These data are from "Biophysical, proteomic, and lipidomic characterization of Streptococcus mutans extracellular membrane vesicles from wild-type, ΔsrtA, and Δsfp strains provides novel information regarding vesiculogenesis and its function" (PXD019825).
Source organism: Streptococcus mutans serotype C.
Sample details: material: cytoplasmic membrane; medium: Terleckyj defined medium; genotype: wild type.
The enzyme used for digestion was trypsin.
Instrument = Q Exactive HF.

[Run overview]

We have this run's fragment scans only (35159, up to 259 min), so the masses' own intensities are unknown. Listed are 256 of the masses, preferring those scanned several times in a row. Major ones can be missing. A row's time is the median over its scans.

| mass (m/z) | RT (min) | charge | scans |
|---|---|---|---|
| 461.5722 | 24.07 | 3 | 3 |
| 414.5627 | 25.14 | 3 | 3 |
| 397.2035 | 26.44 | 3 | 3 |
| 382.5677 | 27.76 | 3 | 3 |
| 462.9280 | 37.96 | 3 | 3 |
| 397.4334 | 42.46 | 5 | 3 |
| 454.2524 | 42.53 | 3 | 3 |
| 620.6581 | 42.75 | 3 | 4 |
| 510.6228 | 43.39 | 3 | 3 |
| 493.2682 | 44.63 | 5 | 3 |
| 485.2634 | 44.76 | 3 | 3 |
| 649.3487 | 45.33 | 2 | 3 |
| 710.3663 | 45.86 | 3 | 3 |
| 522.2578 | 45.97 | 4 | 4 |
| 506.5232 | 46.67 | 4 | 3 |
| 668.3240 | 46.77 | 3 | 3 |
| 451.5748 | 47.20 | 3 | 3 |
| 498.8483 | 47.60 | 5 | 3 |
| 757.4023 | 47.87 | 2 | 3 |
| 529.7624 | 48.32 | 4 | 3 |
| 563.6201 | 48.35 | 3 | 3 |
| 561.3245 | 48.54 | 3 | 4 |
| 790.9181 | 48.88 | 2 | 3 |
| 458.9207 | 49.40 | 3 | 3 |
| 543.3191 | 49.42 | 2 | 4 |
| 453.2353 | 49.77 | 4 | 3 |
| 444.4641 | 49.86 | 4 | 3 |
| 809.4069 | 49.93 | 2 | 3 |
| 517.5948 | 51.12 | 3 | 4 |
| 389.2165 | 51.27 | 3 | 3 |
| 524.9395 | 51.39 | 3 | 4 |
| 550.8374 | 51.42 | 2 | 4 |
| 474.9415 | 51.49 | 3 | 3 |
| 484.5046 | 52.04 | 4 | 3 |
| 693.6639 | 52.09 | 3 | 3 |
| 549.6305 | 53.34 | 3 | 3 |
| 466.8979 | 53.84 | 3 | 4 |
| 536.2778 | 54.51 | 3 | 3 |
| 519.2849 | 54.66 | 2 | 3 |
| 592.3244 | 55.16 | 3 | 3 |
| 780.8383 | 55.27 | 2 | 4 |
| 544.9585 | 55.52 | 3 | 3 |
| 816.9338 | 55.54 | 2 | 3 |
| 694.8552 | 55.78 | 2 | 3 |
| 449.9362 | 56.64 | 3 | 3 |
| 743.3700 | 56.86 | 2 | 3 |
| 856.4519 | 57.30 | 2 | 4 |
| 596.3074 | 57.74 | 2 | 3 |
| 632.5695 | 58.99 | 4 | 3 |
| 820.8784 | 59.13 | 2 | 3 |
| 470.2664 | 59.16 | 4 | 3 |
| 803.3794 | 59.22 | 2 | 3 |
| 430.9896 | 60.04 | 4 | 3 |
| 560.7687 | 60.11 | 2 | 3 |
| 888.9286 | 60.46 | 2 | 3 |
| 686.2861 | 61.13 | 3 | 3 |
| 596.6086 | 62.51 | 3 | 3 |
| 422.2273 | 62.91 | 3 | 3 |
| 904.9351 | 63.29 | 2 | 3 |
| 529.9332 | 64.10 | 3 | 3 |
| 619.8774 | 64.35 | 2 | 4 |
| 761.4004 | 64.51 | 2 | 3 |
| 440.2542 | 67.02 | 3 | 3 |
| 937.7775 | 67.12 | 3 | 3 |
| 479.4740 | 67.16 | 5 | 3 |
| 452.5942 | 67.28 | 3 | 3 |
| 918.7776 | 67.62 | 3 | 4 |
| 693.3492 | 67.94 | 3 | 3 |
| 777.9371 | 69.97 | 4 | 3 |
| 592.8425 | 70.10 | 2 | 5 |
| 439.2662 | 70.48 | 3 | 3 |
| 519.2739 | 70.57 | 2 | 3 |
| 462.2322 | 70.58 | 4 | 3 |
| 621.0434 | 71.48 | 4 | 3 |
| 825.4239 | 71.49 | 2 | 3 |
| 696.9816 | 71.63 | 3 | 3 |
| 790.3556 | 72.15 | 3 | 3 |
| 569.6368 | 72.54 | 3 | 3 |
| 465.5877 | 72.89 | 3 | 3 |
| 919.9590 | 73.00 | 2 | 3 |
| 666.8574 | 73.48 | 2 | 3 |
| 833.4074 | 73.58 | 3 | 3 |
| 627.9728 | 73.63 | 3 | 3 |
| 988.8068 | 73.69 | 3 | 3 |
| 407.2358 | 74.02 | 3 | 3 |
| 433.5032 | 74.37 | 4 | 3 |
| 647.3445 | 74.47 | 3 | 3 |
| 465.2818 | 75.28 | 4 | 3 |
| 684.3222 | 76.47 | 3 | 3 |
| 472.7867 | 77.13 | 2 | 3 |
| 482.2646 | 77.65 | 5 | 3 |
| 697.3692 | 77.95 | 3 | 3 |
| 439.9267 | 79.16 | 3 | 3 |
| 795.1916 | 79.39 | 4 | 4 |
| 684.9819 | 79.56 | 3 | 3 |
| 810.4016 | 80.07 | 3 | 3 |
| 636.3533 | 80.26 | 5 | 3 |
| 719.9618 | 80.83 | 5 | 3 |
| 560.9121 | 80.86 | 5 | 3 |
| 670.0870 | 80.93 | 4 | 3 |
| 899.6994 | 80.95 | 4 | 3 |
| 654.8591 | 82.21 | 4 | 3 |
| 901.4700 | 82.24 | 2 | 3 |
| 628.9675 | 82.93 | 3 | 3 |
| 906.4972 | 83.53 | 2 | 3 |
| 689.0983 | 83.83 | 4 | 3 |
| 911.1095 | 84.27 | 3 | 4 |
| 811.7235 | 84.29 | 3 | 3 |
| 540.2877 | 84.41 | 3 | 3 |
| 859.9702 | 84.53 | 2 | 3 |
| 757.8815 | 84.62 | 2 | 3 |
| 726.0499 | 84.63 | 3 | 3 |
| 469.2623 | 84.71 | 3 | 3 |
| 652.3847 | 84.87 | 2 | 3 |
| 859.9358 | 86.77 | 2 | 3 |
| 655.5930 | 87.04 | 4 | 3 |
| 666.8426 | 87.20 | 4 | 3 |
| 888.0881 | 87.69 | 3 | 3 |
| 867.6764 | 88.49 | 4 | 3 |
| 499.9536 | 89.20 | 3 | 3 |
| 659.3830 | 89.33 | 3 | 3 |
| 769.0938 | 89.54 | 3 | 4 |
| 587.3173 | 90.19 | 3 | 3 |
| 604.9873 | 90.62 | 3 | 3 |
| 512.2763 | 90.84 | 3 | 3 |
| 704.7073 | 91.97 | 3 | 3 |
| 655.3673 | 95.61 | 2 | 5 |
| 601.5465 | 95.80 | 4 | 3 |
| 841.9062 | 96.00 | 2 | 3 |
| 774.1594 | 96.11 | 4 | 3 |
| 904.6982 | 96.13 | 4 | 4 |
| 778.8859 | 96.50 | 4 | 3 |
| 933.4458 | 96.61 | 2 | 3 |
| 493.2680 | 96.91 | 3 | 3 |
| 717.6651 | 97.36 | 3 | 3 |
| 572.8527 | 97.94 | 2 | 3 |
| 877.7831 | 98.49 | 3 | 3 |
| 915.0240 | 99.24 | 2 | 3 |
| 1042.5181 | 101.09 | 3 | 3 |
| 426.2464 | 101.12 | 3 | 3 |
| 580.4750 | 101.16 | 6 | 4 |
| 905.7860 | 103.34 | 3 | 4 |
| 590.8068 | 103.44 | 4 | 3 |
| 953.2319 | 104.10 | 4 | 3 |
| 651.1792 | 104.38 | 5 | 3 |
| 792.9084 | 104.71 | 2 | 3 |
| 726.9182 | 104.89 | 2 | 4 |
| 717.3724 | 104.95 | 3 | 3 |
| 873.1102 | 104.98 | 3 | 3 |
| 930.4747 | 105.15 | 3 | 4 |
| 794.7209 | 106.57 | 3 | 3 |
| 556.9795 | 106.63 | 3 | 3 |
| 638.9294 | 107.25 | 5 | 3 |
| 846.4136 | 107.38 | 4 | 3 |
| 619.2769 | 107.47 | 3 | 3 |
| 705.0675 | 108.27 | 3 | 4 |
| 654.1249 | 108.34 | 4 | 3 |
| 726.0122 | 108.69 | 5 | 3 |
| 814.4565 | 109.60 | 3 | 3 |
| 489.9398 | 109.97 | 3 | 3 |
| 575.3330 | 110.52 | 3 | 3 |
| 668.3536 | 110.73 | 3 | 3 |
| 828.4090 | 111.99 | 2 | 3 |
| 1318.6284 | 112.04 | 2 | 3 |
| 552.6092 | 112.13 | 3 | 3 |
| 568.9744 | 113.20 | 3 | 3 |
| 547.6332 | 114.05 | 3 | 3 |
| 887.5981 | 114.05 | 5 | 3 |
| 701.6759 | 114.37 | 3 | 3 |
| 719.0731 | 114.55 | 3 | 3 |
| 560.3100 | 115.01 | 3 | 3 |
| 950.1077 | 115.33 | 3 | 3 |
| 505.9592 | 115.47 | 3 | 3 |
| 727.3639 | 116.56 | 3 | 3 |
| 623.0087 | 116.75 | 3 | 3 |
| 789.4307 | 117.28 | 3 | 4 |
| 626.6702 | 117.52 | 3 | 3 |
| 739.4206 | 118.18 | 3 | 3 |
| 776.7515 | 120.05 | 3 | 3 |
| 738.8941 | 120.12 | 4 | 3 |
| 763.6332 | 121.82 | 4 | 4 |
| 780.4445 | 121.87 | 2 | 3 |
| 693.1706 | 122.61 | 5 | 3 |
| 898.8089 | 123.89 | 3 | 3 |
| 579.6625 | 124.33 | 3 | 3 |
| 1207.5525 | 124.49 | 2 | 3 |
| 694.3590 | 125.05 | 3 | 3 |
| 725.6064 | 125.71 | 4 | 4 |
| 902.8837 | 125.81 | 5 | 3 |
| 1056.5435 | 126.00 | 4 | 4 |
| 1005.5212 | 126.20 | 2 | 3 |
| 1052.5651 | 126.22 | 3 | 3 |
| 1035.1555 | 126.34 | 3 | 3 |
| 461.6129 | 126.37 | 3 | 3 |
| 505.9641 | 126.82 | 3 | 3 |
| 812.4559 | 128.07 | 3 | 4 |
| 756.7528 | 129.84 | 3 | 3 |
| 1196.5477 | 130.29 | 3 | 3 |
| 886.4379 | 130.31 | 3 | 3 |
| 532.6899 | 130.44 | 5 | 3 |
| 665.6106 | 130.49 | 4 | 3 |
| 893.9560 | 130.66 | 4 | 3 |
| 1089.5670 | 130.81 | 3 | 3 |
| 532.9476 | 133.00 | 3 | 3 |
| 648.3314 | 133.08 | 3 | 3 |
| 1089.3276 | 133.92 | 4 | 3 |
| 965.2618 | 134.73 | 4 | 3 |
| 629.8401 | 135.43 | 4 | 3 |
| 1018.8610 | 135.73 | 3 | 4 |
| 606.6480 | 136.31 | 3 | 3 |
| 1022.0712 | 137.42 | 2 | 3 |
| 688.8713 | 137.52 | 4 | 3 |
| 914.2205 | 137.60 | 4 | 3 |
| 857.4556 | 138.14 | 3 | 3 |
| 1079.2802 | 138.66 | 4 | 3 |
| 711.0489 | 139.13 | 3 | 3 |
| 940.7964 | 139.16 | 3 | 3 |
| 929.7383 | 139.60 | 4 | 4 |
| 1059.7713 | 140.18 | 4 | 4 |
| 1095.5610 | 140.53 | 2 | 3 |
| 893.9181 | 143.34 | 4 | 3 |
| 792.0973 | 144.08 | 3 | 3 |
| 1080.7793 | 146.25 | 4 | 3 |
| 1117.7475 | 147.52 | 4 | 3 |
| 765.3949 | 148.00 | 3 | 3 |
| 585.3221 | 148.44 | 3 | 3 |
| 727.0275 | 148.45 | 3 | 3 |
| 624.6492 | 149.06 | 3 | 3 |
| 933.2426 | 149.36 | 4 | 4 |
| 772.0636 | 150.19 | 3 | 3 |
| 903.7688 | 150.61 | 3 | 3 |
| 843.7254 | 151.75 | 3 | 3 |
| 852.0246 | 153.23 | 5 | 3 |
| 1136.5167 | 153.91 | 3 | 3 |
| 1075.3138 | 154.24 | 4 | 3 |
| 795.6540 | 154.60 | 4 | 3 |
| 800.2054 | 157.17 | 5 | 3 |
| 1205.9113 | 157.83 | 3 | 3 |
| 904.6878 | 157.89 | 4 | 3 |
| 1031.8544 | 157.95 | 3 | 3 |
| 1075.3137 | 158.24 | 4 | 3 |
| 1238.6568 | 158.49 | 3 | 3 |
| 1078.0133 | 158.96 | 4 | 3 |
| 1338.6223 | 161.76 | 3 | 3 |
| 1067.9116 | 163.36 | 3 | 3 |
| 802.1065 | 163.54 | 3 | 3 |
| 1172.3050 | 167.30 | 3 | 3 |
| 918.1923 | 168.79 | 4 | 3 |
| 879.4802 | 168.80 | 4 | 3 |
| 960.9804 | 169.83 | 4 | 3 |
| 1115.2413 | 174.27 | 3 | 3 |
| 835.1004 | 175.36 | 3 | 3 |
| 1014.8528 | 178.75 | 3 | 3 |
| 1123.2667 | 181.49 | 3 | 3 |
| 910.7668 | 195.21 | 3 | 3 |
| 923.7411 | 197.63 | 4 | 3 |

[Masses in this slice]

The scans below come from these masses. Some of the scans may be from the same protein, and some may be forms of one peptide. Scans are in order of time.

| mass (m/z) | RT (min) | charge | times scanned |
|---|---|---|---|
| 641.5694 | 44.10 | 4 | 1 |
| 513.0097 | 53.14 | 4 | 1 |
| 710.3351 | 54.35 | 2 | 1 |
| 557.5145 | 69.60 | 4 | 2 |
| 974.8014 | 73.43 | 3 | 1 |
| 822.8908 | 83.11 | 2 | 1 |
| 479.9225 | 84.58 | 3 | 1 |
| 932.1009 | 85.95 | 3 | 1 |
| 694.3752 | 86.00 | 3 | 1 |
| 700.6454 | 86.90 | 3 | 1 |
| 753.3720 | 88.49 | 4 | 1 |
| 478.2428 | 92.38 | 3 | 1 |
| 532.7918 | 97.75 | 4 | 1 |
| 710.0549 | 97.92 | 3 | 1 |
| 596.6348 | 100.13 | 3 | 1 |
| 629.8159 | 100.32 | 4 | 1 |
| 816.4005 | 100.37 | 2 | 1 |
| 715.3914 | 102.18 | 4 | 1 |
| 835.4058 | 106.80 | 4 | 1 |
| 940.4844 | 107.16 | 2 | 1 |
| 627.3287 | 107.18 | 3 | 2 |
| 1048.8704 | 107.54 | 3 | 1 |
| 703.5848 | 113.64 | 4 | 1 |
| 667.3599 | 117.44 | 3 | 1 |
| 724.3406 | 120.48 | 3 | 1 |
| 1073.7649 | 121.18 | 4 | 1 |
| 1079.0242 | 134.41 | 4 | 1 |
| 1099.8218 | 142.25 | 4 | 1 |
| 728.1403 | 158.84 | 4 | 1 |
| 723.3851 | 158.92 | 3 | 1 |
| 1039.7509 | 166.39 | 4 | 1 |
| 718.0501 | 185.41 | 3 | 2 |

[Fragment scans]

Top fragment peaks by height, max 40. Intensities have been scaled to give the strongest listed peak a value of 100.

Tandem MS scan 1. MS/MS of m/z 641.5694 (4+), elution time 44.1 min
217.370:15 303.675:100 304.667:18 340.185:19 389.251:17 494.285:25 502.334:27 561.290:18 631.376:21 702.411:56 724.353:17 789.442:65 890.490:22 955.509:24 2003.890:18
Sequences that fit:
#1 RSLHNAYLKN[Deamidated]GEC[Carbamidomethyl]ETSAELLTR, fairly confident, 85%
#2 another sequence or form, doubtful, 15%
Source protein: VIT family protein (IGS65_004820, A0AAX1K532)
Explained peaks:
217.370 15 unassigned
303.675 100 unassigned
304.667 18 b_5^2
340.185 19 b_6^2
389.251 17 y_3
494.285 25 b_4
502.334 27 y_4
561.290 18 unassigned
631.376 21 y_5
702.411 56 y_6
724.353 17 unassigned
789.442 65 y_7
890.490 22 y_8
955.509 24 b_8
2003.890 18 unassigned

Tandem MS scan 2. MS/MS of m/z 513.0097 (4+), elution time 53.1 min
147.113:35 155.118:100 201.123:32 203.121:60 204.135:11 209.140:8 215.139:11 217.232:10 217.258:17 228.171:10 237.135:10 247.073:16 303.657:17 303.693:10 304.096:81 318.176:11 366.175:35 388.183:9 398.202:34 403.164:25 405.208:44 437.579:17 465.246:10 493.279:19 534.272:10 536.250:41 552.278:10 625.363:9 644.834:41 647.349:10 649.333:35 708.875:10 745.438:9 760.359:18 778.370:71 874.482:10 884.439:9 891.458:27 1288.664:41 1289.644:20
Sequences that fit:
#1 VMDGMVKPGDKIELMSNGK, confident, 99%
Source protein: Elongation factor 4 (lepA, Q8DTF3)
Explained peaks:
147.113 35 y_1
155.118 100 unassigned
201.123 32 unassigned
203.121 60 a_2
204.135 11 y_2
209.140 8 unassigned
215.139 11 unassigned
217.232 10 unassigned
217.258 17 unassigned
228.171 10 int. VK
237.135 10 unassigned
247.073 16 int. MD
303.657 17 unassigned
303.693 10 unassigned
304.096 81 int. MDG
318.176 11 y_3
366.175 35 unassigned
388.183 9 y_4-17
398.202 34 int. KPGD
403.164 25 b_4
405.208 44 y_4
437.579 17 unassigned
465.246 10 unassigned
493.279 19 unassigned
534.272 10 unassigned
536.250 41 y_5
552.278 10 unassigned
625.363 9 unassigned
644.834 41 y_12^2
647.349 10 unassigned
649.333 35 y_6
708.875 10 y_13^2
745.438 9 unassigned
760.359 18 y_7-18
778.370 71 y_7
874.482 10 unassigned
884.439 9 unassigned
891.458 27 y_8
1288.664 41 y_12
1289.644 20 unassigned
Likely interfering peptide: DLHVSIEDKEILK, 3+, precursor 513.62. Ions: 366.175 -> b_3, 465.246 -> b_4, 552.278 -> b_5, 874.482 -> y_7

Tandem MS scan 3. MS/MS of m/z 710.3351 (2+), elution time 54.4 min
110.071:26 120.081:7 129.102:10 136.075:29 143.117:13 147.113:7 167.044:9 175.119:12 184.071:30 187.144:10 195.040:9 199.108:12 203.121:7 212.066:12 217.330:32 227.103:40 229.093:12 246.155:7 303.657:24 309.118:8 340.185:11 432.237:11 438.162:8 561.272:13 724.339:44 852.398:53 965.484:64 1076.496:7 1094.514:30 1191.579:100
Sequences that fit:
#1 NNPEIQYEWAR, confident, 99%
Source protein: Oligopeptidase (pepB, Q8DV61)
Explained peaks:
110.071 26 unassigned
120.081 7 unassigned
129.102 10 unassigned
136.075 29 Imm-Y
143.117 13 unassigned
147.113 7 unassigned
167.044 9 unassigned
175.119 12 y_1
184.071 30 unassigned
187.144 10 unassigned
195.040 9 unassigned
199.108 12 int. PE-28
203.121 7 unassigned
212.066 12 b_2-17
217.330 32 unassigned
227.103 40 int. PE
229.093 12 b_2
246.155 7 y_2
303.657 24 unassigned
309.118 8 b_3-17
340.185 11 int. PEI
432.237 11 y_3
438.162 8 b_4-17
561.272 13 y_4
724.339 44 y_5
852.398 53 y_6
965.484 64 y_7
1076.496 7 unassigned
1094.514 30 y_8
1191.579 100 y_9

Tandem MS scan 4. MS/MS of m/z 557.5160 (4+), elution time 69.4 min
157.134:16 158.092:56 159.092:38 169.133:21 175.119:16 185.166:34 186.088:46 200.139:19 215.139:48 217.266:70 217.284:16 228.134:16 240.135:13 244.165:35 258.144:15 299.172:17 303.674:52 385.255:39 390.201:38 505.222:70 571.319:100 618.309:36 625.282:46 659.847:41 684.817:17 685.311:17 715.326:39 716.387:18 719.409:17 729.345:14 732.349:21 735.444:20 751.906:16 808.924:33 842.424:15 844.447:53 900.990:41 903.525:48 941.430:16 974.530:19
Sequences that fit:
#1 KFANYWMHNGFVNIDNEK, fairly confident, 90%
Source protein: Cysteine--tRNA ligase (cysS, Q8DWA9)
Explained peaks:
157.134 16 unassigned
158.092 56 unassigned
159.092 38 Imm-W
169.133 21 unassigned
175.119 16 unassigned
185.166 34 unassigned
186.088 46 unassigned
200.139 19 unassigned
215.139 48 unassigned
217.266 70 unassigned
217.284 16 unassigned
228.134 16 unassigned
240.135 13 unassigned
244.165 35 unassigned
258.144 15 y_2-18
299.172 17 unassigned
303.674 52 unassigned
385.255 39 unassigned
390.201 38 y_3
505.222 70 y_4
571.319 100 unassigned
618.309 36 y_5
625.282 46 b_10^2
659.847 41 unassigned
684.817 17 unassigned
685.311 17 unassigned
715.326 39 y_6-17
716.387 18 unassigned
719.409 17 unassigned
729.345 14 unassigned
732.349 21 y_6
735.444 20 unassigned
751.906 16 unassigned
808.924 33 unassigned
842.424 15 unassigned
844.447 53 unassigned
900.990 41 unassigned
903.525 48 unassigned
941.430 16 b_7
974.530 19 unassigned

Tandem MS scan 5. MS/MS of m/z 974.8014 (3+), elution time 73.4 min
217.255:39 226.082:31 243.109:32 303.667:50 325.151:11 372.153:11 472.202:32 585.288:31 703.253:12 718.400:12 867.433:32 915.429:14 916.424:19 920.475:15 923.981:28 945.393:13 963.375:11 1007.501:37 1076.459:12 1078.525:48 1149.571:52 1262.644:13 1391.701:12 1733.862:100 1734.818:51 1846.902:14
Sequences that fit:
#1 NQEM[Oxidation]SDELILPSSAELAASSDSNIEKK, fairly confident, 90%
Source protein: Helix-turn-helix domain-containing protein (IGS65_007530, A0AAX1K288)
Explained peaks:
217.255 39 unassigned
226.082 31 b_2-17
243.109 32 b_2
303.667 50 unassigned
325.151 11 unassigned
372.153 11 b_3
472.202 32 int. PSSAE
585.288 31 int. PSSAEL
703.253 12 unassigned
718.400 12 y_6
867.433 32 y_17^2
915.429 14 unassigned
916.424 19 unassigned
920.475 15 y_8
923.981 28 y_18^2
945.393 13 unassigned
963.375 11 b_8
1007.501 37 y_9
1076.459 12 b_9
1078.525 48 y_10
1149.571 52 y_11
1262.644 13 y_12
1391.701 12 y_13
1733.862 100 y_17
1734.818 51 unassigned
1846.902 14 unassigned

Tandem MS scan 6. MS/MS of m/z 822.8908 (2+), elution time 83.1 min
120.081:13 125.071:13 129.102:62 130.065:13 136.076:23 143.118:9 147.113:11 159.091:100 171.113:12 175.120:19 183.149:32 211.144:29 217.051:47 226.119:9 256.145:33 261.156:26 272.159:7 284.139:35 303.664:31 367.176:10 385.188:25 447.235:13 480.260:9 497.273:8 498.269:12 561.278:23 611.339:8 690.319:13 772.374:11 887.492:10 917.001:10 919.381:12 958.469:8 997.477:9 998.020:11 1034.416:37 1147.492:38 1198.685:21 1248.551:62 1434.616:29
Sequences that fit:
#1 LPWTLDNDENWNK, fairly confident, 90%
Source protein: SdpI family protein (IGS65_000535, A0AAX1K505)
Explained peaks:
120.081 13 unassigned
125.071 13 unassigned
129.102 62 y_1-18
130.065 13 unassigned
136.076 23 unassigned
143.118 9 unassigned
147.113 11 y_1
159.091 100 Imm-W
171.113 12 unassigned
175.120 19 unassigned
183.149 32 a_2
211.144 29 b_2
217.051 47 unassigned
226.119 9 unassigned
256.145 33 int. PW-28
261.156 26 y_2
272.159 7 unassigned
284.139 35 int. PW
303.664 31 unassigned
367.176 10 int. PWT-18
385.188 25 int. PWT
447.235 13 y_3
480.260 9 b_4-18
497.273 8 unassigned
498.269 12 b_4
561.278 23 y_4
611.339 8 unassigned
690.319 13 y_5
772.374 11 unassigned
887.492 10 unassigned
917.001 10 unassigned
919.381 12 y_7
958.469 8 unassigned
997.477 9 unassigned
998.020 11 unassigned
1034.416 37 y_8
1147.492 38 y_9
1198.685 21 unassigned
1248.551 62 y_10
1434.616 29 y_11

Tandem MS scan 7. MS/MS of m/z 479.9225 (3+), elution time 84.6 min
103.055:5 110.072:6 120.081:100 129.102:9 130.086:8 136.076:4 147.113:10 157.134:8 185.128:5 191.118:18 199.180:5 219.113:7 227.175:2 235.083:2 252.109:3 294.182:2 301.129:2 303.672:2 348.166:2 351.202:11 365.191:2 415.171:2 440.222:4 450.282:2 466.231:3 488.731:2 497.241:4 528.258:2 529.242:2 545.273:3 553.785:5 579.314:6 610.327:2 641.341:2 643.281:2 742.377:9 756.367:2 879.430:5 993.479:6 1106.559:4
Sequences that fit:
#1 FAILNHYLDGFK, confident, 99%
Source protein: Oligopeptidase (pepB, Q8DV61)
Explained peaks:
103.055 5 unassigned
110.072 6 Imm-H
120.081 100 Imm-F
129.102 9 y_1-18
130.086 8 y_1-17
136.076 4 Imm-Y
147.113 10 y_1
157.134 8 int. AI-28
185.128 5 int. AI
191.118 18 a_2
199.180 5 int. IL-28
219.113 7 b_2
227.175 2 int. IL
235.083 2 unassigned
252.109 3 int. NH
294.182 2 y_2
301.129 2 int. HY
303.672 2 unassigned
348.166 2 unassigned
351.202 11 y_3
365.191 2 int. LNH
415.171 2 int. NHY
440.222 4 y_7^2
450.282 2 unassigned
466.231 3 y_4
488.731 2 y_8-17^2
497.241 4 y_8^2
528.258 2 int. LNHY
529.242 2 int. HYLD
545.273 3 y_9-17^2
553.785 5 y_9^2
579.314 6 y_5
610.327 2 y_10^2
641.341 2 unassigned
643.281 2 unassigned
742.377 9 y_6
756.367 2 unassigned
879.430 5 y_7
993.479 6 y_8
1106.559 4 y_9

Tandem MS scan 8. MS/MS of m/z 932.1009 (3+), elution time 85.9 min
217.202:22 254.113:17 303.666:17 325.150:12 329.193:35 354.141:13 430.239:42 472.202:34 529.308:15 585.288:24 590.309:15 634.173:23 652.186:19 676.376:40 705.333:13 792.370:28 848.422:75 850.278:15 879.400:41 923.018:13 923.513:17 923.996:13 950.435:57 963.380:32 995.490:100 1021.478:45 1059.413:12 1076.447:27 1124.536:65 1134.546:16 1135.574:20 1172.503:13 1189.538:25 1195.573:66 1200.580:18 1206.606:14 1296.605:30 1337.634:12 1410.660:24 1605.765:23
Relative to scan 5, the neutral mass is about 128.10 Da lighter. Shared peaks include scan 5's b_8 and b_9. Moved by the same mass: that scan's y_6 to 590.309 (y_5 here), y_8 to 792.370 (y_7 here), y_9 to 879.400 (y_8 here), y_10 to 950.435 (y_9 here), y_11 to 1021.478 (y_10 here).
Sequences that fit:
#1 NQEM[Oxidation]SDELILPSSAELAASSDSNIEK, fairly confident, 90%
Source protein: Helix-turn-helix domain-containing protein (IGS65_007530, A0AAX1K288)
Explained peaks:
217.202 22 unassigned
254.113 17 unassigned
303.666 17 unassigned
325.150 12 unassigned
329.193 35 unassigned
354.141 13 b_3-18
430.239 42 unassigned
472.202 34 int. PSSAE
529.308 15 unassigned
585.288 24 int. PSSAEL
590.309 15 y_5
634.173 23 unassigned
652.186 19 unassigned
676.376 40 unassigned
705.333 13 y_6
792.370 28 y_7
848.422 75 unassigned
850.278 15 b_7
879.400 41 y_8
923.018 13 unassigned
923.513 17 unassigned
923.996 13 unassigned
950.435 57 y_9
963.380 32 b_8
995.490 100 unassigned
1021.478 45 y_10
1059.413 12 b_9-17
1076.447 27 b_9
1124.536 65 unassigned
1134.546 16 y_11
1135.574 20 unassigned
1172.503 13 b_10-17
1189.538 25 b_10
1195.573 66 unassigned
1200.580 18 unassigned
1206.606 14 unassigned
1296.605 30 unassigned
1337.634 12 unassigned
1410.660 24 unassigned
1605.765 23 y_16

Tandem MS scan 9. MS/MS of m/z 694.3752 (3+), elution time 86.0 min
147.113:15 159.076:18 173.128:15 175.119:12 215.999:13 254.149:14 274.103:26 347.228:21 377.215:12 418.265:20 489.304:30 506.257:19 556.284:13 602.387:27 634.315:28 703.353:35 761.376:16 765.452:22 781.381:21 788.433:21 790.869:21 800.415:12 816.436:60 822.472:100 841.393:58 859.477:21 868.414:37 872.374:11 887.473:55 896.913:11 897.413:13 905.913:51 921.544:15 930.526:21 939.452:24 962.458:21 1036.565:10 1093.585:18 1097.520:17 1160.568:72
Sequences that fit:
#1 AVNRDFLATGDVGYLAASIK, confident, 99%
Source protein: Elongation factor 4 (lepA, Q8DTF3)
Explained peaks:
147.113 15 y_1
159.076 18 int. TG
173.128 15 unassigned
175.119 12 unassigned
215.999 13 unassigned
254.149 14 unassigned
274.103 26 int. TGD
347.228 21 y_3
377.215 12 unassigned
418.265 20 y_4
489.304 30 y_5
506.257 19 unassigned
556.284 13 b_5
602.387 27 y_6
634.315 28 unassigned
703.353 35 b_6
761.376 16 unassigned
765.452 22 y_7
781.381 21 unassigned
788.433 21 unassigned
790.869 21 unassigned
800.415 12 unassigned
816.436 60 b_7
822.472 100 y_8
841.393 58 unassigned
859.477 21 a_8
868.414 37 unassigned
872.374 11 unassigned
887.473 55 b_8
896.913 11 unassigned
897.413 13 unassigned
905.913 51 unassigned
921.544 15 y_9
930.526 21 unassigned
939.452 24 unassigned
962.458 21 unassigned
1036.565 10 y_10
1093.585 18 y_11
1097.520 17 unassigned
1160.568 72 b_11

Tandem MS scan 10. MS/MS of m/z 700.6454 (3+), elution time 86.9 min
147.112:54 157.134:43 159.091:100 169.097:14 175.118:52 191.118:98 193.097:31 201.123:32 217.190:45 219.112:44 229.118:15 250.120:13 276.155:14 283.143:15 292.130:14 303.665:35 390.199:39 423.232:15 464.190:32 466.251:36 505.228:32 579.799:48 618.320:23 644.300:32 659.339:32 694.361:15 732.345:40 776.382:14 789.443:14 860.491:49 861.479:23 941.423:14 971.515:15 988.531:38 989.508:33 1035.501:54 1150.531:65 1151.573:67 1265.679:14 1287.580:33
Against scan 4, this peptide measures about 127.12 Da lighter. Shared peaks include that scan's y_3, y_4, y_5 and y_6.
Sequences that fit:
#1 FANYWMHN[Deamidated]GFVNIDNEK, confident, 99%
Source protein: Cysteine--tRNA ligase (cysS, Q8DWA9)
Explained peaks:
147.112 54 y_1
157.134 43 unassigned
159.091 100 Imm-W
169.097 14 unassigned
175.118 52 unassigned
191.118 98 a_2
193.097 31 unassigned
201.123 32 int. ID-28
217.190 45 unassigned
219.112 44 b_2
229.118 15 int. ID
250.120 13 unassigned
276.155 14 y_2
283.143 15 unassigned
292.130 14 unassigned
303.665 35 unassigned
390.199 39 y_3
423.232 15 unassigned
464.190 32 int. NYW
466.251 36 unassigned
505.228 32 y_4
579.799 48 unassigned
618.320 23 y_5
644.300 32 y_11^2
659.339 32 unassigned
694.361 15 unassigned
732.345 40 y_6
776.382 14 unassigned
789.443 14 unassigned
860.491 49 unassigned
861.479 23 unassigned
941.423 14 y_15^2
971.515 15 unassigned
988.531 38 unassigned
989.508 33 unassigned
1035.501 54 y_9
1150.531 65 y_10
1151.573 67 unassigned
1265.679 14 unassigned
1287.580 33 y_11

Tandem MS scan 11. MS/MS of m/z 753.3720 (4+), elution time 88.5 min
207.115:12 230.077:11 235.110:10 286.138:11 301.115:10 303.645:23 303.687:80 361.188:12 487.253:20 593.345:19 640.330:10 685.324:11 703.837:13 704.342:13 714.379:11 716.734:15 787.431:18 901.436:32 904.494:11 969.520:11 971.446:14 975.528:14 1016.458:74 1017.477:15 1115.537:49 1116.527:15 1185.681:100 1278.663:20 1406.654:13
Sequences that fit:
#1 AKN[Deamidated]GETYIFHLIDTPGHVDFTYEVSR, tentative, 40%
#2 AKNGETYIFHLIDTPGHVDFTYEVSR with an M+1 precursor, doubtful, 20%
#3 another sequence or form, tentative, 40%
Source protein: Elongation factor 4 (lepA, Q8DTF3), if the peptide is right
Explained peaks for the leading candidate:
207.115 12 unassigned
230.077 11 unassigned
235.110 10 unassigned
286.138 11 unassigned
301.115 10 unassigned
303.645 23 unassigned
303.687 80 unassigned
361.188 12 unassigned
487.253 20 unassigned
593.345 19 unassigned
640.330 10 unassigned
685.324 11 unassigned
703.837 13 y_12^2
704.342 13 y_12^2 M+1
714.379 11 unassigned
716.734 15 unassigned
787.431 18 unassigned
901.436 32 y_7
904.494 11 unassigned
969.520 11 unassigned
971.446 14 unassigned
975.528 14 unassigned
1016.458 74 y_8
1017.477 15 unassigned
1115.537 49 y_9
1116.527 15 unassigned
1185.681 100 unassigned
1278.663 20 unassigned
1406.654 13 y_12

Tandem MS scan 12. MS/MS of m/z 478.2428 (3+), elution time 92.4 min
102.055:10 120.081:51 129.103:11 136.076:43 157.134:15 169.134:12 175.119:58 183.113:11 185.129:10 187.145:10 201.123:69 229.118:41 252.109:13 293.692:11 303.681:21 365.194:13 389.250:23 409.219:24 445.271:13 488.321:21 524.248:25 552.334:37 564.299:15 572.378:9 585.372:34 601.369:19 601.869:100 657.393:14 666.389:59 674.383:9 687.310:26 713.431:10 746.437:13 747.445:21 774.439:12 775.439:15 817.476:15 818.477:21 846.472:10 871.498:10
Sequences that fit:
#1 ALIFDSVYDAYR, fairly confident, 90%
Source protein: Elongation factor 4 (lepA, Q8DTF3)
Explained peaks:
102.055 10 unassigned
120.081 51 Imm-F
129.103 11 unassigned
136.076 43 Imm-Y
157.134 15 a_2
169.134 12 unassigned
175.119 58 y_1
183.113 11 unassigned
185.129 10 b_2
187.145 10 unassigned
201.123 69 unassigned
229.118 41 unassigned
252.109 13 unassigned
293.692 11 unassigned
303.681 21 unassigned
365.194 13 unassigned
389.250 23 unassigned
409.219 24 y_3
445.271 13 unassigned
488.321 21 unassigned
524.248 25 y_4
552.334 37 unassigned
564.299 15 unassigned
572.378 9 unassigned
585.372 34 unassigned
601.369 19 unassigned
601.869 100 unassigned
657.393 14 unassigned
666.389 59 unassigned
674.383 9 unassigned
687.310 26 y_5
713.431 10 unassigned
746.437 13 unassigned
747.445 21 unassigned
774.439 12 unassigned
775.439 15 unassigned
817.476 15 unassigned
818.477 21 unassigned
846.472 10 unassigned
871.498 10 unassigned

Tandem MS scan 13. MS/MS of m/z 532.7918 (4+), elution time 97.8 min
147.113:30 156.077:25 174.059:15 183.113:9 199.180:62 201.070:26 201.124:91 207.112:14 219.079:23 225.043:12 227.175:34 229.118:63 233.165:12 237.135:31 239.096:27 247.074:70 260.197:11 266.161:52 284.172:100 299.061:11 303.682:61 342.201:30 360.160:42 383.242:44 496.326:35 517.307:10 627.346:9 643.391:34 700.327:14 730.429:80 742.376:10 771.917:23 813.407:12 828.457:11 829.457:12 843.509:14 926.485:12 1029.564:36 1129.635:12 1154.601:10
Sequences that fit:
#1 MDILLNGDKVDALSFIVHK, confident, 99%
Source protein: Elongation factor 4 (lepA, Q8DTF3)
Explained peaks:
147.113 30 y_1
156.077 25 unassigned
174.059 15 unassigned
183.113 9 int. LS-18
199.180 62 int. IL-28
201.070 26 unassigned
201.124 91 int. LS
207.112 14 unassigned
219.079 23 a_2
225.043 12 unassigned
227.175 34 int. IL
229.118 63 int. DI
233.165 12 unassigned
237.135 31 int. VH
239.096 27 unassigned
247.074 70 b_2
260.197 11 unassigned
266.161 52 y_2-18
284.172 100 y_2
299.061 11 unassigned
303.682 61 unassigned
342.201 30 int. DIL
360.160 42 b_3
383.242 44 y_3
496.326 35 y_4
517.307 10 unassigned
627.346 9 unassigned
643.391 34 y_5
700.327 14 unassigned
730.429 80 y_6
742.376 10 unassigned
771.917 23 y_14^2
813.407 12 unassigned
828.457 11 y_15^2
829.457 12 unassigned
843.509 14 y_7
926.485 12 unassigned
1029.564 36 y_9
1129.635 12 unassigned
1154.601 10 unassigned

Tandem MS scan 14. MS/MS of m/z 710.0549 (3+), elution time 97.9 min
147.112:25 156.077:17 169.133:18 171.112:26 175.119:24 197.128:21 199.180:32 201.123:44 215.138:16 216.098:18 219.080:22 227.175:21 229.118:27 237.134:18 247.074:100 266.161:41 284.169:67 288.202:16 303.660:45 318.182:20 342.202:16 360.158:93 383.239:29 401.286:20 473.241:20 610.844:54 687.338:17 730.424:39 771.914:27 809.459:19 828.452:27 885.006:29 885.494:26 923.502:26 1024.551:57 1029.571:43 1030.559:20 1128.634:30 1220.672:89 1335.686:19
The same neutral mass as scan 13, in a different charge state and at about the same time. Shared peaks include scan 13's b_3, y_1, y_2, y_3, y_6, y_9, y_14^2 and y_15^2.
Sequences that fit:
#1 MDILLNGDKVDALSFIVHK, confident, 99%
Source protein: Elongation factor 4 (lepA, Q8DTF3)
Explained peaks:
147.112 25 y_1
156.077 17 unassigned
169.133 18 unassigned
171.112 26 unassigned
175.119 24 unassigned
197.128 21 unassigned
199.180 32 int. IL-28
201.123 44 int. LS
215.138 16 unassigned
216.098 18 unassigned
219.080 22 a_2
227.175 21 int. IL
229.118 27 int. DI
237.134 18 int. VH
247.074 100 b_2
266.161 41 y_2-18
284.169 67 y_2
288.202 16 unassigned
303.660 45 unassigned
318.182 20 unassigned
342.202 16 int. DIL
360.158 93 b_3
383.239 29 y_3
401.286 20 unassigned
473.241 20 b_4
610.844 54 unassigned
687.338 17 unassigned
730.424 39 y_6
771.914 27 y_14^2
809.459 19 unassigned
828.452 27 y_15^2
885.006 29 y_16^2
885.494 26 unassigned
923.502 26 unassigned
1024.551 57 unassigned
1029.571 43 y_9
1030.559 20 unassigned
1128.634 30 y_10
1220.672 89 unassigned
1335.686 19 unassigned

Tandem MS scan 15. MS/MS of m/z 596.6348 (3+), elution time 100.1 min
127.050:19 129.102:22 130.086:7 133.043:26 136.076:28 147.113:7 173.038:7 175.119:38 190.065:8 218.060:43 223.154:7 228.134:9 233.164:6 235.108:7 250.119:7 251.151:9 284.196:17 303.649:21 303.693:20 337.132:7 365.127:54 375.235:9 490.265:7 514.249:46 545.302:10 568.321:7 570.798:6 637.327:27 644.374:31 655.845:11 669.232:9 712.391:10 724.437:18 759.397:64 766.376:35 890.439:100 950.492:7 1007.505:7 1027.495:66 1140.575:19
Sequences that fit:
#1 C[Carbamidomethyl]GFLGLLHMDVIQER, confident, 99%
Source protein: Elongation factor 4 (lepA, Q8DTF3)
Explained peaks:
127.050 19 unassigned
129.102 22 unassigned
130.086 7 unassigned
133.043 26 a_1
136.076 28 unassigned
147.113 7 unassigned
173.038 7 unassigned
175.119 38 y_1
190.065 8 a_2
218.060 43 b_2
223.154 7 int. LH-28
228.134 9 unassigned
233.164 6 unassigned
235.108 7 unassigned
250.119 7 unassigned
251.151 9 int. LH
284.196 17 int. LGL
303.649 21 unassigned
303.693 20 unassigned
337.132 7 a_3
365.127 54 b_3
375.235 9 unassigned
490.265 7 unassigned
514.249 46 y_8^2
545.302 10 y_4
568.321 7 unassigned
570.798 6 y_9^2
637.327 27 unassigned
644.374 31 y_5
655.845 11 y_11^2
669.232 9 unassigned
712.391 10 y_12^2
724.437 18 unassigned
759.397 64 y_6
766.376 35 unassigned
890.439 100 y_7
950.492 7 unassigned
1007.505 7 unassigned
1027.495 66 y_8
1140.575 19 y_9

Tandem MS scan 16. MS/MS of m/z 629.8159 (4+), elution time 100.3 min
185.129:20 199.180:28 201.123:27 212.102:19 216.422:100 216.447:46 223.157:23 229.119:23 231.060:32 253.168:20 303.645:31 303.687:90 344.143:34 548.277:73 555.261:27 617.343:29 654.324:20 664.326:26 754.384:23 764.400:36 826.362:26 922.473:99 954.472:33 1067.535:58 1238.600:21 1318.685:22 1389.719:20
Sequences that fit: unknown

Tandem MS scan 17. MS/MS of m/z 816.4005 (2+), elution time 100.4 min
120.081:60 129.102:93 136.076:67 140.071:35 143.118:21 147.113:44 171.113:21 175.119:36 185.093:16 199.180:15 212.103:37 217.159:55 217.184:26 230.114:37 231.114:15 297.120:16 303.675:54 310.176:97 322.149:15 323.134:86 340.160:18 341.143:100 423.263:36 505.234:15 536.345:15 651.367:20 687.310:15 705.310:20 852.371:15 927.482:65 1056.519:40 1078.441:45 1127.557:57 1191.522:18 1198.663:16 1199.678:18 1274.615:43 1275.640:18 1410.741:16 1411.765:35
Sequences that fit:
#1 QTQFAEFEDLIYK, confident, 99%
Source protein: Oligopeptidase (pepB, Q8DV61)
Explained peaks:
120.081 60 Imm-F
129.102 93 y_1-18
136.076 67 Imm-Y
140.071 35 unassigned
143.118 21 unassigned
147.113 44 y_1
171.113 21 unassigned
175.119 36 unassigned
185.093 16 unassigned
199.180 15 unassigned
212.103 37 b_2-18
217.159 55 unassigned
217.184 26 unassigned
230.114 37 b_2
231.114 15 unassigned
297.120 16 unassigned
303.675 54 unassigned
310.176 97 y_2
322.149 15 unassigned
323.134 86 unassigned
340.160 18 b_3-18
341.143 100 b_3-17
423.263 36 y_3
505.234 15 b_4
536.345 15 y_4
651.367 20 y_5
687.310 15 b_6-18
705.310 20 b_6
852.371 15 unassigned
927.482 65 y_7
1056.519 40 y_8
1078.441 45 b_9-18
1127.557 57 y_9
1191.522 18 b_10-18
1198.663 16 unassigned
1199.678 18 unassigned
1274.615 43 y_10
1275.640 18 unassigned
1410.741 16 unassigned
1411.765 35 unassigned

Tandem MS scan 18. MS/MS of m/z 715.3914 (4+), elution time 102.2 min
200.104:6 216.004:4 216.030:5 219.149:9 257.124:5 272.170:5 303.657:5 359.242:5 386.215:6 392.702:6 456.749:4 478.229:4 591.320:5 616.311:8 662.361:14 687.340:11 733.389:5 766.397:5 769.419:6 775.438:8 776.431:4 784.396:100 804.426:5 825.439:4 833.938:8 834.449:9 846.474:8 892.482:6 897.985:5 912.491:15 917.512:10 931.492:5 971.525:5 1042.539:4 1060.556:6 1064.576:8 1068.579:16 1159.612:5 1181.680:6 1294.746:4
Sequences that fit:
#1 ALSDKFIAAFKEDVAALGVKPATENPR, confident, 99%
Source protein: Cysteine--tRNA ligase (cysS, Q8DWA9)
Explained peaks:
200.104 6 unassigned
216.004 4 unassigned
216.030 5 unassigned
219.149 9 unassigned
257.124 5 unassigned
272.170 5 y_2
303.657 5 unassigned
359.242 5 unassigned
386.215 6 y_3
392.702 6 y_7^2
456.749 4 y_8^2
478.229 4 int. SDKF
591.320 5 unassigned
616.311 8 y_5
662.361 14 unassigned
687.340 11 y_6
733.389 5 unassigned
766.397 5 unassigned
769.419 6 y_15^2
775.438 8 b_7
776.431 4 unassigned
784.396 100 y_7
804.426 5 unassigned
825.439 4 y_16-17^2
833.938 8 y_16^2
834.449 9 unassigned
846.474 8 b_8
892.482 6 unassigned
897.985 5 y_17^2
912.491 15 y_8
917.512 10 b_9
931.492 5 unassigned
971.525 5 y_18^2
1042.539 4 unassigned
1060.556 6 unassigned
1064.576 8 b_10
1068.579 16 y_10
1159.612 5 unassigned
1181.680 6 y_11
1294.746 4 unassigned

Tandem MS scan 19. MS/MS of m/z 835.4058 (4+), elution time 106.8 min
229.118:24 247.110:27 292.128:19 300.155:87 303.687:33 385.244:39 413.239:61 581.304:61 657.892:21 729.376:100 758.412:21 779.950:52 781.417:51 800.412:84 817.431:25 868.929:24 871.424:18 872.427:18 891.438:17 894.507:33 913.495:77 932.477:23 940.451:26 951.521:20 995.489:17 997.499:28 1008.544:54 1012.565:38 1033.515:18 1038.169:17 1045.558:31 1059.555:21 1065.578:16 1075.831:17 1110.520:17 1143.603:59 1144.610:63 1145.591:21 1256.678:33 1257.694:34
Sequences that fit: none found

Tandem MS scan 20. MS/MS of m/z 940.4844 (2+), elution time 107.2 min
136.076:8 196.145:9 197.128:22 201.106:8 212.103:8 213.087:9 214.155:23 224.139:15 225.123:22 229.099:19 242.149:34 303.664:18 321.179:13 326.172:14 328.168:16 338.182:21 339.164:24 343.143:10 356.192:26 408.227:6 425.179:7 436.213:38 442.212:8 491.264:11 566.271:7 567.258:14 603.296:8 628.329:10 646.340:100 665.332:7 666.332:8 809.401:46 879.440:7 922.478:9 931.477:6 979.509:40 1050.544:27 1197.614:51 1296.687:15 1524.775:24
Sequences that fit:
#1 QLNPMVFAGIYPIDSSK, confident, 99%
Source protein: Elongation factor 4 (lepA, Q8DTF3)
Explained peaks:
136.076 8 Imm-Y
196.145 9 unassigned
197.128 22 unassigned
201.106 8 int. PM-28
212.103 8 int. NP
213.087 9 unassigned
214.155 23 a_2
224.139 15 b_2-18
225.123 22 b_2-17
229.099 19 int. PM
242.149 34 b_2
303.664 18 unassigned
321.179 13 y_3
326.172 14 int. PID
328.168 16 int. PMV
338.182 21 b_3-18
339.164 24 b_3-17
343.143 10 int. NPM
356.192 26 b_3
408.227 6 unassigned
425.179 7 unassigned
436.213 38 unassigned
442.212 8 int. NPMV
491.264 11 unassigned
566.271 7 b_5-18
567.258 14 b_5-17
603.296 8 int. PMVFAG
628.329 10 y_6-18
646.340 100 y_6
665.332 7 unassigned
666.332 8 b_6-17
809.401 46 y_7
879.440 7 unassigned
922.478 9 unassigned
931.477 6 precursor-18^2
979.509 40 y_9
1050.544 27 y_10
1197.614 51 y_11
1296.687 15 y_12
1524.775 24 y_14

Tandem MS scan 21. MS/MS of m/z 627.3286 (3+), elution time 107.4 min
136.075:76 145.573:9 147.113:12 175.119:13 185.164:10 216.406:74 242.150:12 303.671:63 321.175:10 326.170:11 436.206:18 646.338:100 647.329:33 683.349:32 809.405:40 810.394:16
Same neutral mass as scan 20, at another charge and at about the same time. The peaks in common include scan 20's b_2, y_3, y_6 and y_7.
Sequences that fit:
#1 QLNPMVFAGIYPIDSSK, fairly confident, 90%
Source protein: Elongation factor 4 (lepA, Q8DTF3)
Explained peaks:
136.075 76 Imm-Y
145.573 9 unassigned
147.113 12 y_1
175.119 13 unassigned
185.164 10 unassigned
216.406 74 unassigned
242.150 12 b_2
303.671 63 unassigned
321.175 10 y_3
326.170 11 int. PID
436.206 18 y_4
646.338 100 y_6
647.329 33 unassigned
683.349 32 b_6
809.405 40 y_7
810.394 16 unassigned

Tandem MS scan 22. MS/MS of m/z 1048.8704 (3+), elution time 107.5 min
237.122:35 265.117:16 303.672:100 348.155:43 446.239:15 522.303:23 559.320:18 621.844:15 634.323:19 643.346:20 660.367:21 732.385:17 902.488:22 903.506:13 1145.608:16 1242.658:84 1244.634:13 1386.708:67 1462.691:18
Sequences that fit:
#1 TYTVTLAEGSTTSMLTVGSPSGVEITINGQK with an M+2 precursor, fairly confident, 90%
Source protein: Helix-turn-helix domain-containing protein (IGS65_007530, A0AAX1K288)
Explained peaks:
237.122 35 a_2
265.117 16 b_2
303.672 100 unassigned
348.155 43 b_3-18
446.239 15 y_4
522.303 23 unassigned
559.320 18 y_5
621.844 15 y_12^2
634.323 19 unassigned
643.346 20 y_6-17
660.367 21 y_6
732.385 17 b_7-18
902.488 22 y_8
903.506 13 unassigned
1145.608 16 y_11
1242.658 84 y_12
1244.634 13 unassigned
1386.708 67 y_14
1462.691 18 unassigned

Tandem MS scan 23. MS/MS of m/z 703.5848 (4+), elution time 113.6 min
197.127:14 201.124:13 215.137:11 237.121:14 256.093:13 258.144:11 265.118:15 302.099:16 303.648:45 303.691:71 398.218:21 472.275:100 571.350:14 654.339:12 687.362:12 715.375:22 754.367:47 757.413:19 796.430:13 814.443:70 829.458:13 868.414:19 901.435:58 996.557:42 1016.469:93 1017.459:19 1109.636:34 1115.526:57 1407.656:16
Sequences that fit:
#1 N[Deamidated]GETYIFHLIDTPGHVDFTYEVSR, fairly confident, 90%
Source protein: Elongation factor 4 (lepA, Q8DTF3)
Explained peaks:
197.127 14 unassigned
201.124 13 unassigned
215.137 11 unassigned
237.121 14 y_4-17^2
256.093 13 unassigned
258.144 11 unassigned
265.118 15 unassigned
302.099 16 b_3
303.648 45 unassigned
303.691 71 unassigned
398.218 21 int. IFH
472.275 100 unassigned
571.350 14 unassigned
654.339 12 unassigned
687.362 12 unassigned
715.375 22 unassigned
754.367 47 y_6
757.413 19 unassigned
796.430 13 unassigned
814.443 70 unassigned
829.458 13 unassigned
868.414 19 y_15^2
901.435 58 y_7
996.557 42 unassigned
1016.469 93 y_8
1017.459 19 unassigned
1109.636 34 unassigned
1115.526 57 y_9
1407.656 16 unassigned

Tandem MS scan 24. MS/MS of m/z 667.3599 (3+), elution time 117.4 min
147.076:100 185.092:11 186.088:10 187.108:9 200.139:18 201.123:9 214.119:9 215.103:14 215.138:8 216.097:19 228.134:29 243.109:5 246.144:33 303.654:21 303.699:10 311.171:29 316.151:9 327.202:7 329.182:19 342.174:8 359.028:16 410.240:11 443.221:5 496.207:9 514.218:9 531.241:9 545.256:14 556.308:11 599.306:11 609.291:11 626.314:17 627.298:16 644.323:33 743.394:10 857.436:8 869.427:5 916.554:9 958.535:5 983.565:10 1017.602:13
Sequences that fit:
#1 VDTTNLVNAGLTNINLTVQ, fairly confident, 90%
Source protein: Helix-turn-helix domain-containing protein (IGS65_007530, A0AAX1K288)
Explained peaks:
147.076 100 y_1
185.092 11 unassigned
186.088 10 int. NA
187.108 9 a_2
200.139 18 unassigned
201.123 9 int. TV
214.119 9 int. VN
215.103 14 b_2
215.138 8 int. LT
216.097 19 int. TN
228.134 29 y_2-18
243.109 5 int. NAG
246.144 33 y_2
303.654 21 unassigned
303.699 10 unassigned
311.171 29 unassigned
316.151 9 b_3
327.202 7 int. NLV
329.182 19 y_3-18
342.174 8 unassigned
359.028 16 unassigned
410.240 11 unassigned
443.221 5 int. TNIN
496.207 9 unassigned
514.218 9 b_5-17
531.241 9 b_5
545.256 14 unassigned
556.308 11 y_5-18
599.306 11 unassigned
609.291 11 unassigned
626.314 17 b_6-18
627.298 16 b_6-17
644.323 33 b_6
743.394 10 b_7
857.436 8 b_8
869.427 5 unassigned
916.554 9 unassigned
958.535 5 unassigned
983.565 10 unassigned
1017.602 13 unassigned

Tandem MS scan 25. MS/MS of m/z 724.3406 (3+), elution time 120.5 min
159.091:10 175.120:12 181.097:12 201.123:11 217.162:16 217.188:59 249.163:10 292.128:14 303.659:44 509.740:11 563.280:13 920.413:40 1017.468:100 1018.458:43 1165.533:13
Sequences that fit:
#1 YQWDLTSIFPNDQTWEK, fairly confident, 90%
Source protein: Oligopeptidase (pepB, Q8DV61)
Explained peaks:
159.091 10 Imm-W
175.120 12 unassigned
181.097 12 unassigned
201.123 11 int. SI
217.162 16 unassigned
217.188 59 unassigned
249.163 10 unassigned
292.128 14 b_2
303.659 44 unassigned
509.740 11 unassigned
563.280 13 y_4
920.413 40 y_7
1017.468 100 y_8
1018.458 43 unassigned
1165.533 13 unassigned

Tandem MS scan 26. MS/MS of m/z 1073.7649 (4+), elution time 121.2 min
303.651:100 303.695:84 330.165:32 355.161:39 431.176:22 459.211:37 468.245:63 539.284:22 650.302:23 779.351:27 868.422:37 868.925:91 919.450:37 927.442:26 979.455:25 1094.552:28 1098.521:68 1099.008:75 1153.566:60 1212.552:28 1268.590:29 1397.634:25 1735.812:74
Sequences that fit:
#1 SIEEPQ[Deamidated]ELAIDSLDVTQNITEETPQIEDFKVESEEASK, doubtful, 25%
#2 SIEEPQELAIDSLDVTQNITEETPQ[Deamidated]IEDFKVESEEASK, doubtful, 25%
#3 SIEEPQELAIDSLDVTQNITEETPQIEDFKVESEEASK with an M+1 precursor, doubtful, 15%
#4 SIEEPQELAIDSLDVTQN[Deamidated]ITEETPQIEDFKVESEEASK, doubtful, 10%
#5 another sequence or form, doubtful, 25%
Source protein: Helix-turn-helix domain-containing protein (IGS65_007530, A0AAX1K288), if the peptide is right
Explained peaks for the leading candidate:
303.651 100 unassigned
303.695 84 unassigned
330.165 32 b_3
355.161 39 unassigned
431.176 22 int. DSLD
459.211 37 b_4
468.245 63 int. PQIE
539.284 22 unassigned
650.302 23 y_6
779.351 27 y_7
868.422 37 y_15^2
868.925 91 unassigned
919.450 37 unassigned
927.442 26 b_8
979.455 25 unassigned
1094.552 28 unassigned
1098.521 68 y_19^2
1099.008 75 unassigned
1153.566 60 y_10
1212.552 28 unassigned
1268.590 29 y_11
1397.634 25 y_12
1735.812 74 y_15

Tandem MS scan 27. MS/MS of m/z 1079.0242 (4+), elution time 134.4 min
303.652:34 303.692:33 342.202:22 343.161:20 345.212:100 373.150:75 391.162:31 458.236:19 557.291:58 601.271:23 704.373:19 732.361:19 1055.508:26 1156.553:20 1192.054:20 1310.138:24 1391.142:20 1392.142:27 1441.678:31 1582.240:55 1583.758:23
Sequences that fit:
#1 EFNIDLIMTAPSVVYHVYTTDGERLEVSNPSEFPDPTK with an M+2 precursor, tentative, 55%
#2 another sequence or form, tentative, 45%
Source protein: Elongation factor 4 (lepA, Q8DTF3), if the peptide is right
Explained peaks:
303.652 34 unassigned
303.692 33 unassigned
342.202 22 int. IDL
343.161 20 int. NID
345.212 100 y_3
373.150 75 b_3-18
391.162 31 b_3
458.236 19 unassigned
557.291 58 y_5
601.271 23 b_5-18
704.373 19 y_6
732.361 19 b_6
1055.508 26 unassigned
1156.553 20 unassigned
1192.054 20 unassigned
1310.138 24 unassigned
1391.142 20 y_24^2
1392.142 27 unassigned
1441.678 31 unassigned
1582.240 55 y_28^2
1583.758 23 unassigned

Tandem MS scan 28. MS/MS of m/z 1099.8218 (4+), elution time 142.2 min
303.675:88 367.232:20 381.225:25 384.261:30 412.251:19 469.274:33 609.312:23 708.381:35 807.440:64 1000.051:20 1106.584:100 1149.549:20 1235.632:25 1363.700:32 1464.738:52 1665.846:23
Sequences that fit: not identified

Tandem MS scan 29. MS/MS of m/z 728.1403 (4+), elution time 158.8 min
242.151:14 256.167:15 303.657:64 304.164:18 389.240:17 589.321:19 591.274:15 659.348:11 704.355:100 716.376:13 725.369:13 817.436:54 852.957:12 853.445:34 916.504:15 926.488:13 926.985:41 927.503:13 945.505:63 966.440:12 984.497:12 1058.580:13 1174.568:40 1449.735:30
Sequences that fit:
#1 DKFAEILQIFGVVFKEEVLDAEIEK, fairly confident, 90%
Source protein: Cysteine--tRNA ligase (cysS, Q8DWA9)
Explained peaks:
242.151 14 int. LQ
256.167 15 int. GVV
303.657 64 unassigned
304.164 18 int. FGV
389.240 17 y_3
589.321 19 y_5
591.274 15 b_5
659.348 11 unassigned
704.355 100 b_6
716.376 13 y_12-18^2
725.369 13 y_12^2
817.436 54 b_7
852.957 12 y_15^2
853.445 34 unassigned
916.504 15 y_8
926.488 13 y_16^2
926.985 41 unassigned
927.503 13 b_8-18
945.505 63 b_8
966.440 12 unassigned
984.497 12 unassigned
1058.580 13 b_9
1174.568 40 y_10
1449.735 30 y_12

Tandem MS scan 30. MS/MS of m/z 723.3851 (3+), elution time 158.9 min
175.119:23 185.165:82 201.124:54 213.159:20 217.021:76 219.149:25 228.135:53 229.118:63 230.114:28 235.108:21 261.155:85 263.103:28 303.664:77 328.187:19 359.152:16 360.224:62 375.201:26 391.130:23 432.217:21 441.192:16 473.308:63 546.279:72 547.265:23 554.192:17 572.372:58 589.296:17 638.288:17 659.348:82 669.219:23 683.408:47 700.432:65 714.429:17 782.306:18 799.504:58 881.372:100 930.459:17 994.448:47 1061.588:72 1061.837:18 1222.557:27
Sequences that fit:
#1 VIDYM[Oxidation]QDIIDFVQVLVNK, confident, 99%
Source protein: a variant or close relative of Cysteine--tRNA ligase (cysS, Q8DWA9)
Explained peaks:
175.119 23 unassigned
185.165 82 a_2
201.124 54 int. ID-28
213.159 20 b_2
217.021 76 unassigned
219.149 25 unassigned
228.135 53 int. VQ
229.118 63 int. ID
230.114 28 unassigned
235.108 21 int. DF-28
261.155 85 y_2
263.103 28 int. DF
303.664 77 unassigned
328.187 19 b_3
359.152 16 unassigned
360.224 62 y_3
375.201 26 int. FVQ
391.130 23 int. M[Oxidation]QD
432.217 21 unassigned
441.192 16 unassigned
473.308 63 y_4
546.279 72 unassigned
547.265 23 unassigned
554.192 17 int. DYM[Oxidation]Q
572.372 58 y_5
589.296 17 unassigned
638.288 17 b_5
659.348 82 unassigned
669.219 23 unassigned
683.408 47 y_6-17
700.432 65 y_6
714.429 17 unassigned
782.306 18 unassigned
799.504 58 y_7
881.372 100 b_7
930.459 17 b_8-64
994.448 47 b_8
1061.588 72 y_9
1061.837 18 unassigned
1222.557 27 b_10

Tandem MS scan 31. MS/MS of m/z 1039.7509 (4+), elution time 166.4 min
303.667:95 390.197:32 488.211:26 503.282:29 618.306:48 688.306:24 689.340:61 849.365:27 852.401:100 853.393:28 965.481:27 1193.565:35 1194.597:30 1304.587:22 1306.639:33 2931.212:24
Sequences that fit:
#1 QTQFAEFEDLIYKADQAGDVLTSDYLNNLYADLNEK with an M+1 precursor, tentative, 55%
#2 another sequence or form, tentative, 45%
Source protein: Oligopeptidase (pepB, Q8DV61), if the peptide is right
Explained peaks:
303.667 95 unassigned
390.197 32 y_3
488.211 26 b_4-17
503.282 29 y_4
618.306 48 y_5
688.306 24 b_6-17
689.340 61 y_6
849.365 27 unassigned
852.401 100 b_7
853.393 28 unassigned
965.481 27 y_8
1193.565 35 y_10
1194.597 30 unassigned
1304.587 22 b_11-18
1306.639 33 y_11
2931.212 24 unassigned

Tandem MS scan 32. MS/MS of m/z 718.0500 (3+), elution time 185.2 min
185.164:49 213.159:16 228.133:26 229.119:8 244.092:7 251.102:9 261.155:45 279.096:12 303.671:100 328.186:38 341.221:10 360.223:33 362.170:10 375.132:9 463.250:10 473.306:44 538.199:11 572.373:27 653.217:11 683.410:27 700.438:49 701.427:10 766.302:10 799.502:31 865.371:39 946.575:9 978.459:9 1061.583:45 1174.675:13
Relative to scan 30, this peptide measures about 16.01 Da lighter. Recurring here: that scan's b_3, y_2, y_3, y_4, y_5, y_6, y_7 and y_9. Moved by the same mass: that scan's b_7 to 865.371, b_8 to 978.459.
Sequences that fit:
#1 VIDYMQDIIDFVQVLVNK, confident, 99%
Source protein: a variant or close relative of Cysteine--tRNA ligase (cysS, Q8DWA9)
Explained peaks:
185.164 49 a_2
213.159 16 b_2
228.133 26 int. VQ
229.119 8 int. ID
244.092 7 int. QD
251.102 9 int. DY-28
261.155 45 y_2
279.096 12 int. DY
303.671 100 unassigned
328.186 38 b_3
341.221 10 unassigned
360.223 33 y_3
362.170 10 int. DFV
375.132 9 int. MQD
463.250 10 unassigned
473.306 44 y_4
538.199 11 int. DYMQ
572.373 27 y_5
653.217 11 unassigned
683.410 27 y_6-17
700.438 49 y_6
701.427 10 unassigned
766.302 10 unassigned
799.502 31 y_7
865.371 39 b_7
946.575 9 y_8
978.459 9 b_8
1061.583 45 y_9
1174.675 13 y_10

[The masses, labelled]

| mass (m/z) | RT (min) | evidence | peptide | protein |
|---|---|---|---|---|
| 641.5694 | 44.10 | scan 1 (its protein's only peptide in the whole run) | RSLHNAYLKN[Deamidated]GEC[Carbamidomethyl]ETSAELLTR | VIT family protein (A0AAX1K532) (rests on one peptide) |
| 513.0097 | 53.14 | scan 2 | VMDGMVKPGDKIELMSNGK | lepA |
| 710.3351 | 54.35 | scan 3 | NNPEIQYEWAR | pepB |
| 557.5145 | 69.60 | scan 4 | KFANYWMHNGFVNIDNEK | cysS |
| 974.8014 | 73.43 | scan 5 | NQEM[Oxidation]SDELILPSSAELAASSDSNIEKK | Helix-turn-helix domain-containing protein (A0AAX1K288) |
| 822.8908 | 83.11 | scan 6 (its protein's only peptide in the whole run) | LPWTLDNDENWNK | SdpI family protein (A0AAX1K505) (rests on one peptide) |
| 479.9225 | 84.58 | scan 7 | FAILNHYLDGFK | pepB |
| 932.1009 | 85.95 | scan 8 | NQEM[Oxidation]SDELILPSSAELAASSDSNIEK | Helix-turn-helix domain-containing protein (A0AAX1K288) |
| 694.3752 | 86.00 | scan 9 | AVNRDFLATGDVGYLAASIK | lepA |
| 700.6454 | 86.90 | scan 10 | FANYWMHN[Deamidated]GFVNIDNEK | cysS |
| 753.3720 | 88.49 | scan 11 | AKN[Deamidated]GETYIFHLIDTPGHVDFTYEVSR (only a guess) | lepA, if the peptide is right |
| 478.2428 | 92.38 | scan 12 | ALIFDSVYDAYR | lepA |
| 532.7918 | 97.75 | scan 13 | MDILLNGDKVDALSFIVHK | lepA |
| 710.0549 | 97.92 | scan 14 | MDILLNGDKVDALSFIVHK | lepA |
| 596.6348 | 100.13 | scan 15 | C[Carbamidomethyl]GFLGLLHMDVIQER | lepA |
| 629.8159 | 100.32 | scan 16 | not assigned | - |
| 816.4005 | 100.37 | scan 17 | QTQFAEFEDLIYK | pepB |
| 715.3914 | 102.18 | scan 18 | ALSDKFIAAFKEDVAALGVKPATENPR | cysS |
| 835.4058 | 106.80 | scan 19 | not assigned | - |
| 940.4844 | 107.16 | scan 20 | QLNPMVFAGIYPIDSSK | lepA |
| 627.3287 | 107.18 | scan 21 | QLNPMVFAGIYPIDSSK | lepA |
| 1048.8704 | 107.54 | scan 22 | TYTVTLAEGSTTSMLTVGSPSGVEITINGQK with an M+2 precursor | Helix-turn-helix domain-containing protein (A0AAX1K288) |
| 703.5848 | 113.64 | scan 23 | N[Deamidated]GETYIFHLIDTPGHVDFTYEVSR | lepA |
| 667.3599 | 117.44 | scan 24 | VDTTNLVNAGLTNINLTVQ | Helix-turn-helix domain-containing protein (A0AAX1K288) |
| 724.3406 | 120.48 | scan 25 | YQWDLTSIFPNDQTWEK | pepB |
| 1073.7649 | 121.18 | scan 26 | SIEEPQ[Deamidated]ELAIDSLDVTQNITEETPQIEDFKVESEEASK (only a guess) | Helix-turn-helix domain-containing protein (A0AAX1K288), if the peptide is right |
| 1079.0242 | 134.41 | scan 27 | EFNIDLIMTAPSVVYHVYTTDGERLEVSNPSEFPDPTK with an M+2 precursor (uncertain) | lepA, if the peptide is right |
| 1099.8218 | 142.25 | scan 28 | not assigned | - |
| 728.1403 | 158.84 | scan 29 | DKFAEILQIFGVVFKEEVLDAEIEK | cysS |
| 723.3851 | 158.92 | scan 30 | VIDYM[Oxidation]QDIIDFVQVLVNK | a variant or close relative of cysS |
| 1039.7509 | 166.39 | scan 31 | QTQFAEFEDLIYKADQAGDVLTSDYLNNLYADLNEK with an M+1 precursor (uncertain) | pepB, if the peptide is right |
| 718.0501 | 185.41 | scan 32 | VIDYMQDIIDFVQVLVNK | a variant or close relative of cysS |

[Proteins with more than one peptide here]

- Scans 2, 9, 12, 13, 14, 15, 20, 21 and 23: 7 peptides of Elongation factor 4 (lepA, Q8DTF3). These scans cover residues 76-99, 202-213, 221-239, 253-272, 299-315, 349-363 and 493-511 of its 611 residues. Scans 11 and 27 may belong here too.
- Scans 3, 7, 17 and 25: 4 peptides of Oligopeptidase (pepB, Q8DV61). These scans cover residues 12-28, 439-450, 456-468 and 499-509 of its 599 residues. Scan 31 may belong here too.
- Scans 4, 10, 18, 29, 30 and 32: 5 peptides of Cysteine--tRNA ligase (cysS, Q8DWA9) or of its close relatives.
- Scans 5, 8, 22 and 24: 4 peptides of Helix-turn-helix domain-containing protein (IGS65_007530, A0AAX1K288). These scans cover residues 73-99 and 276-325 of its 325 residues. Scan 26 may belong here too.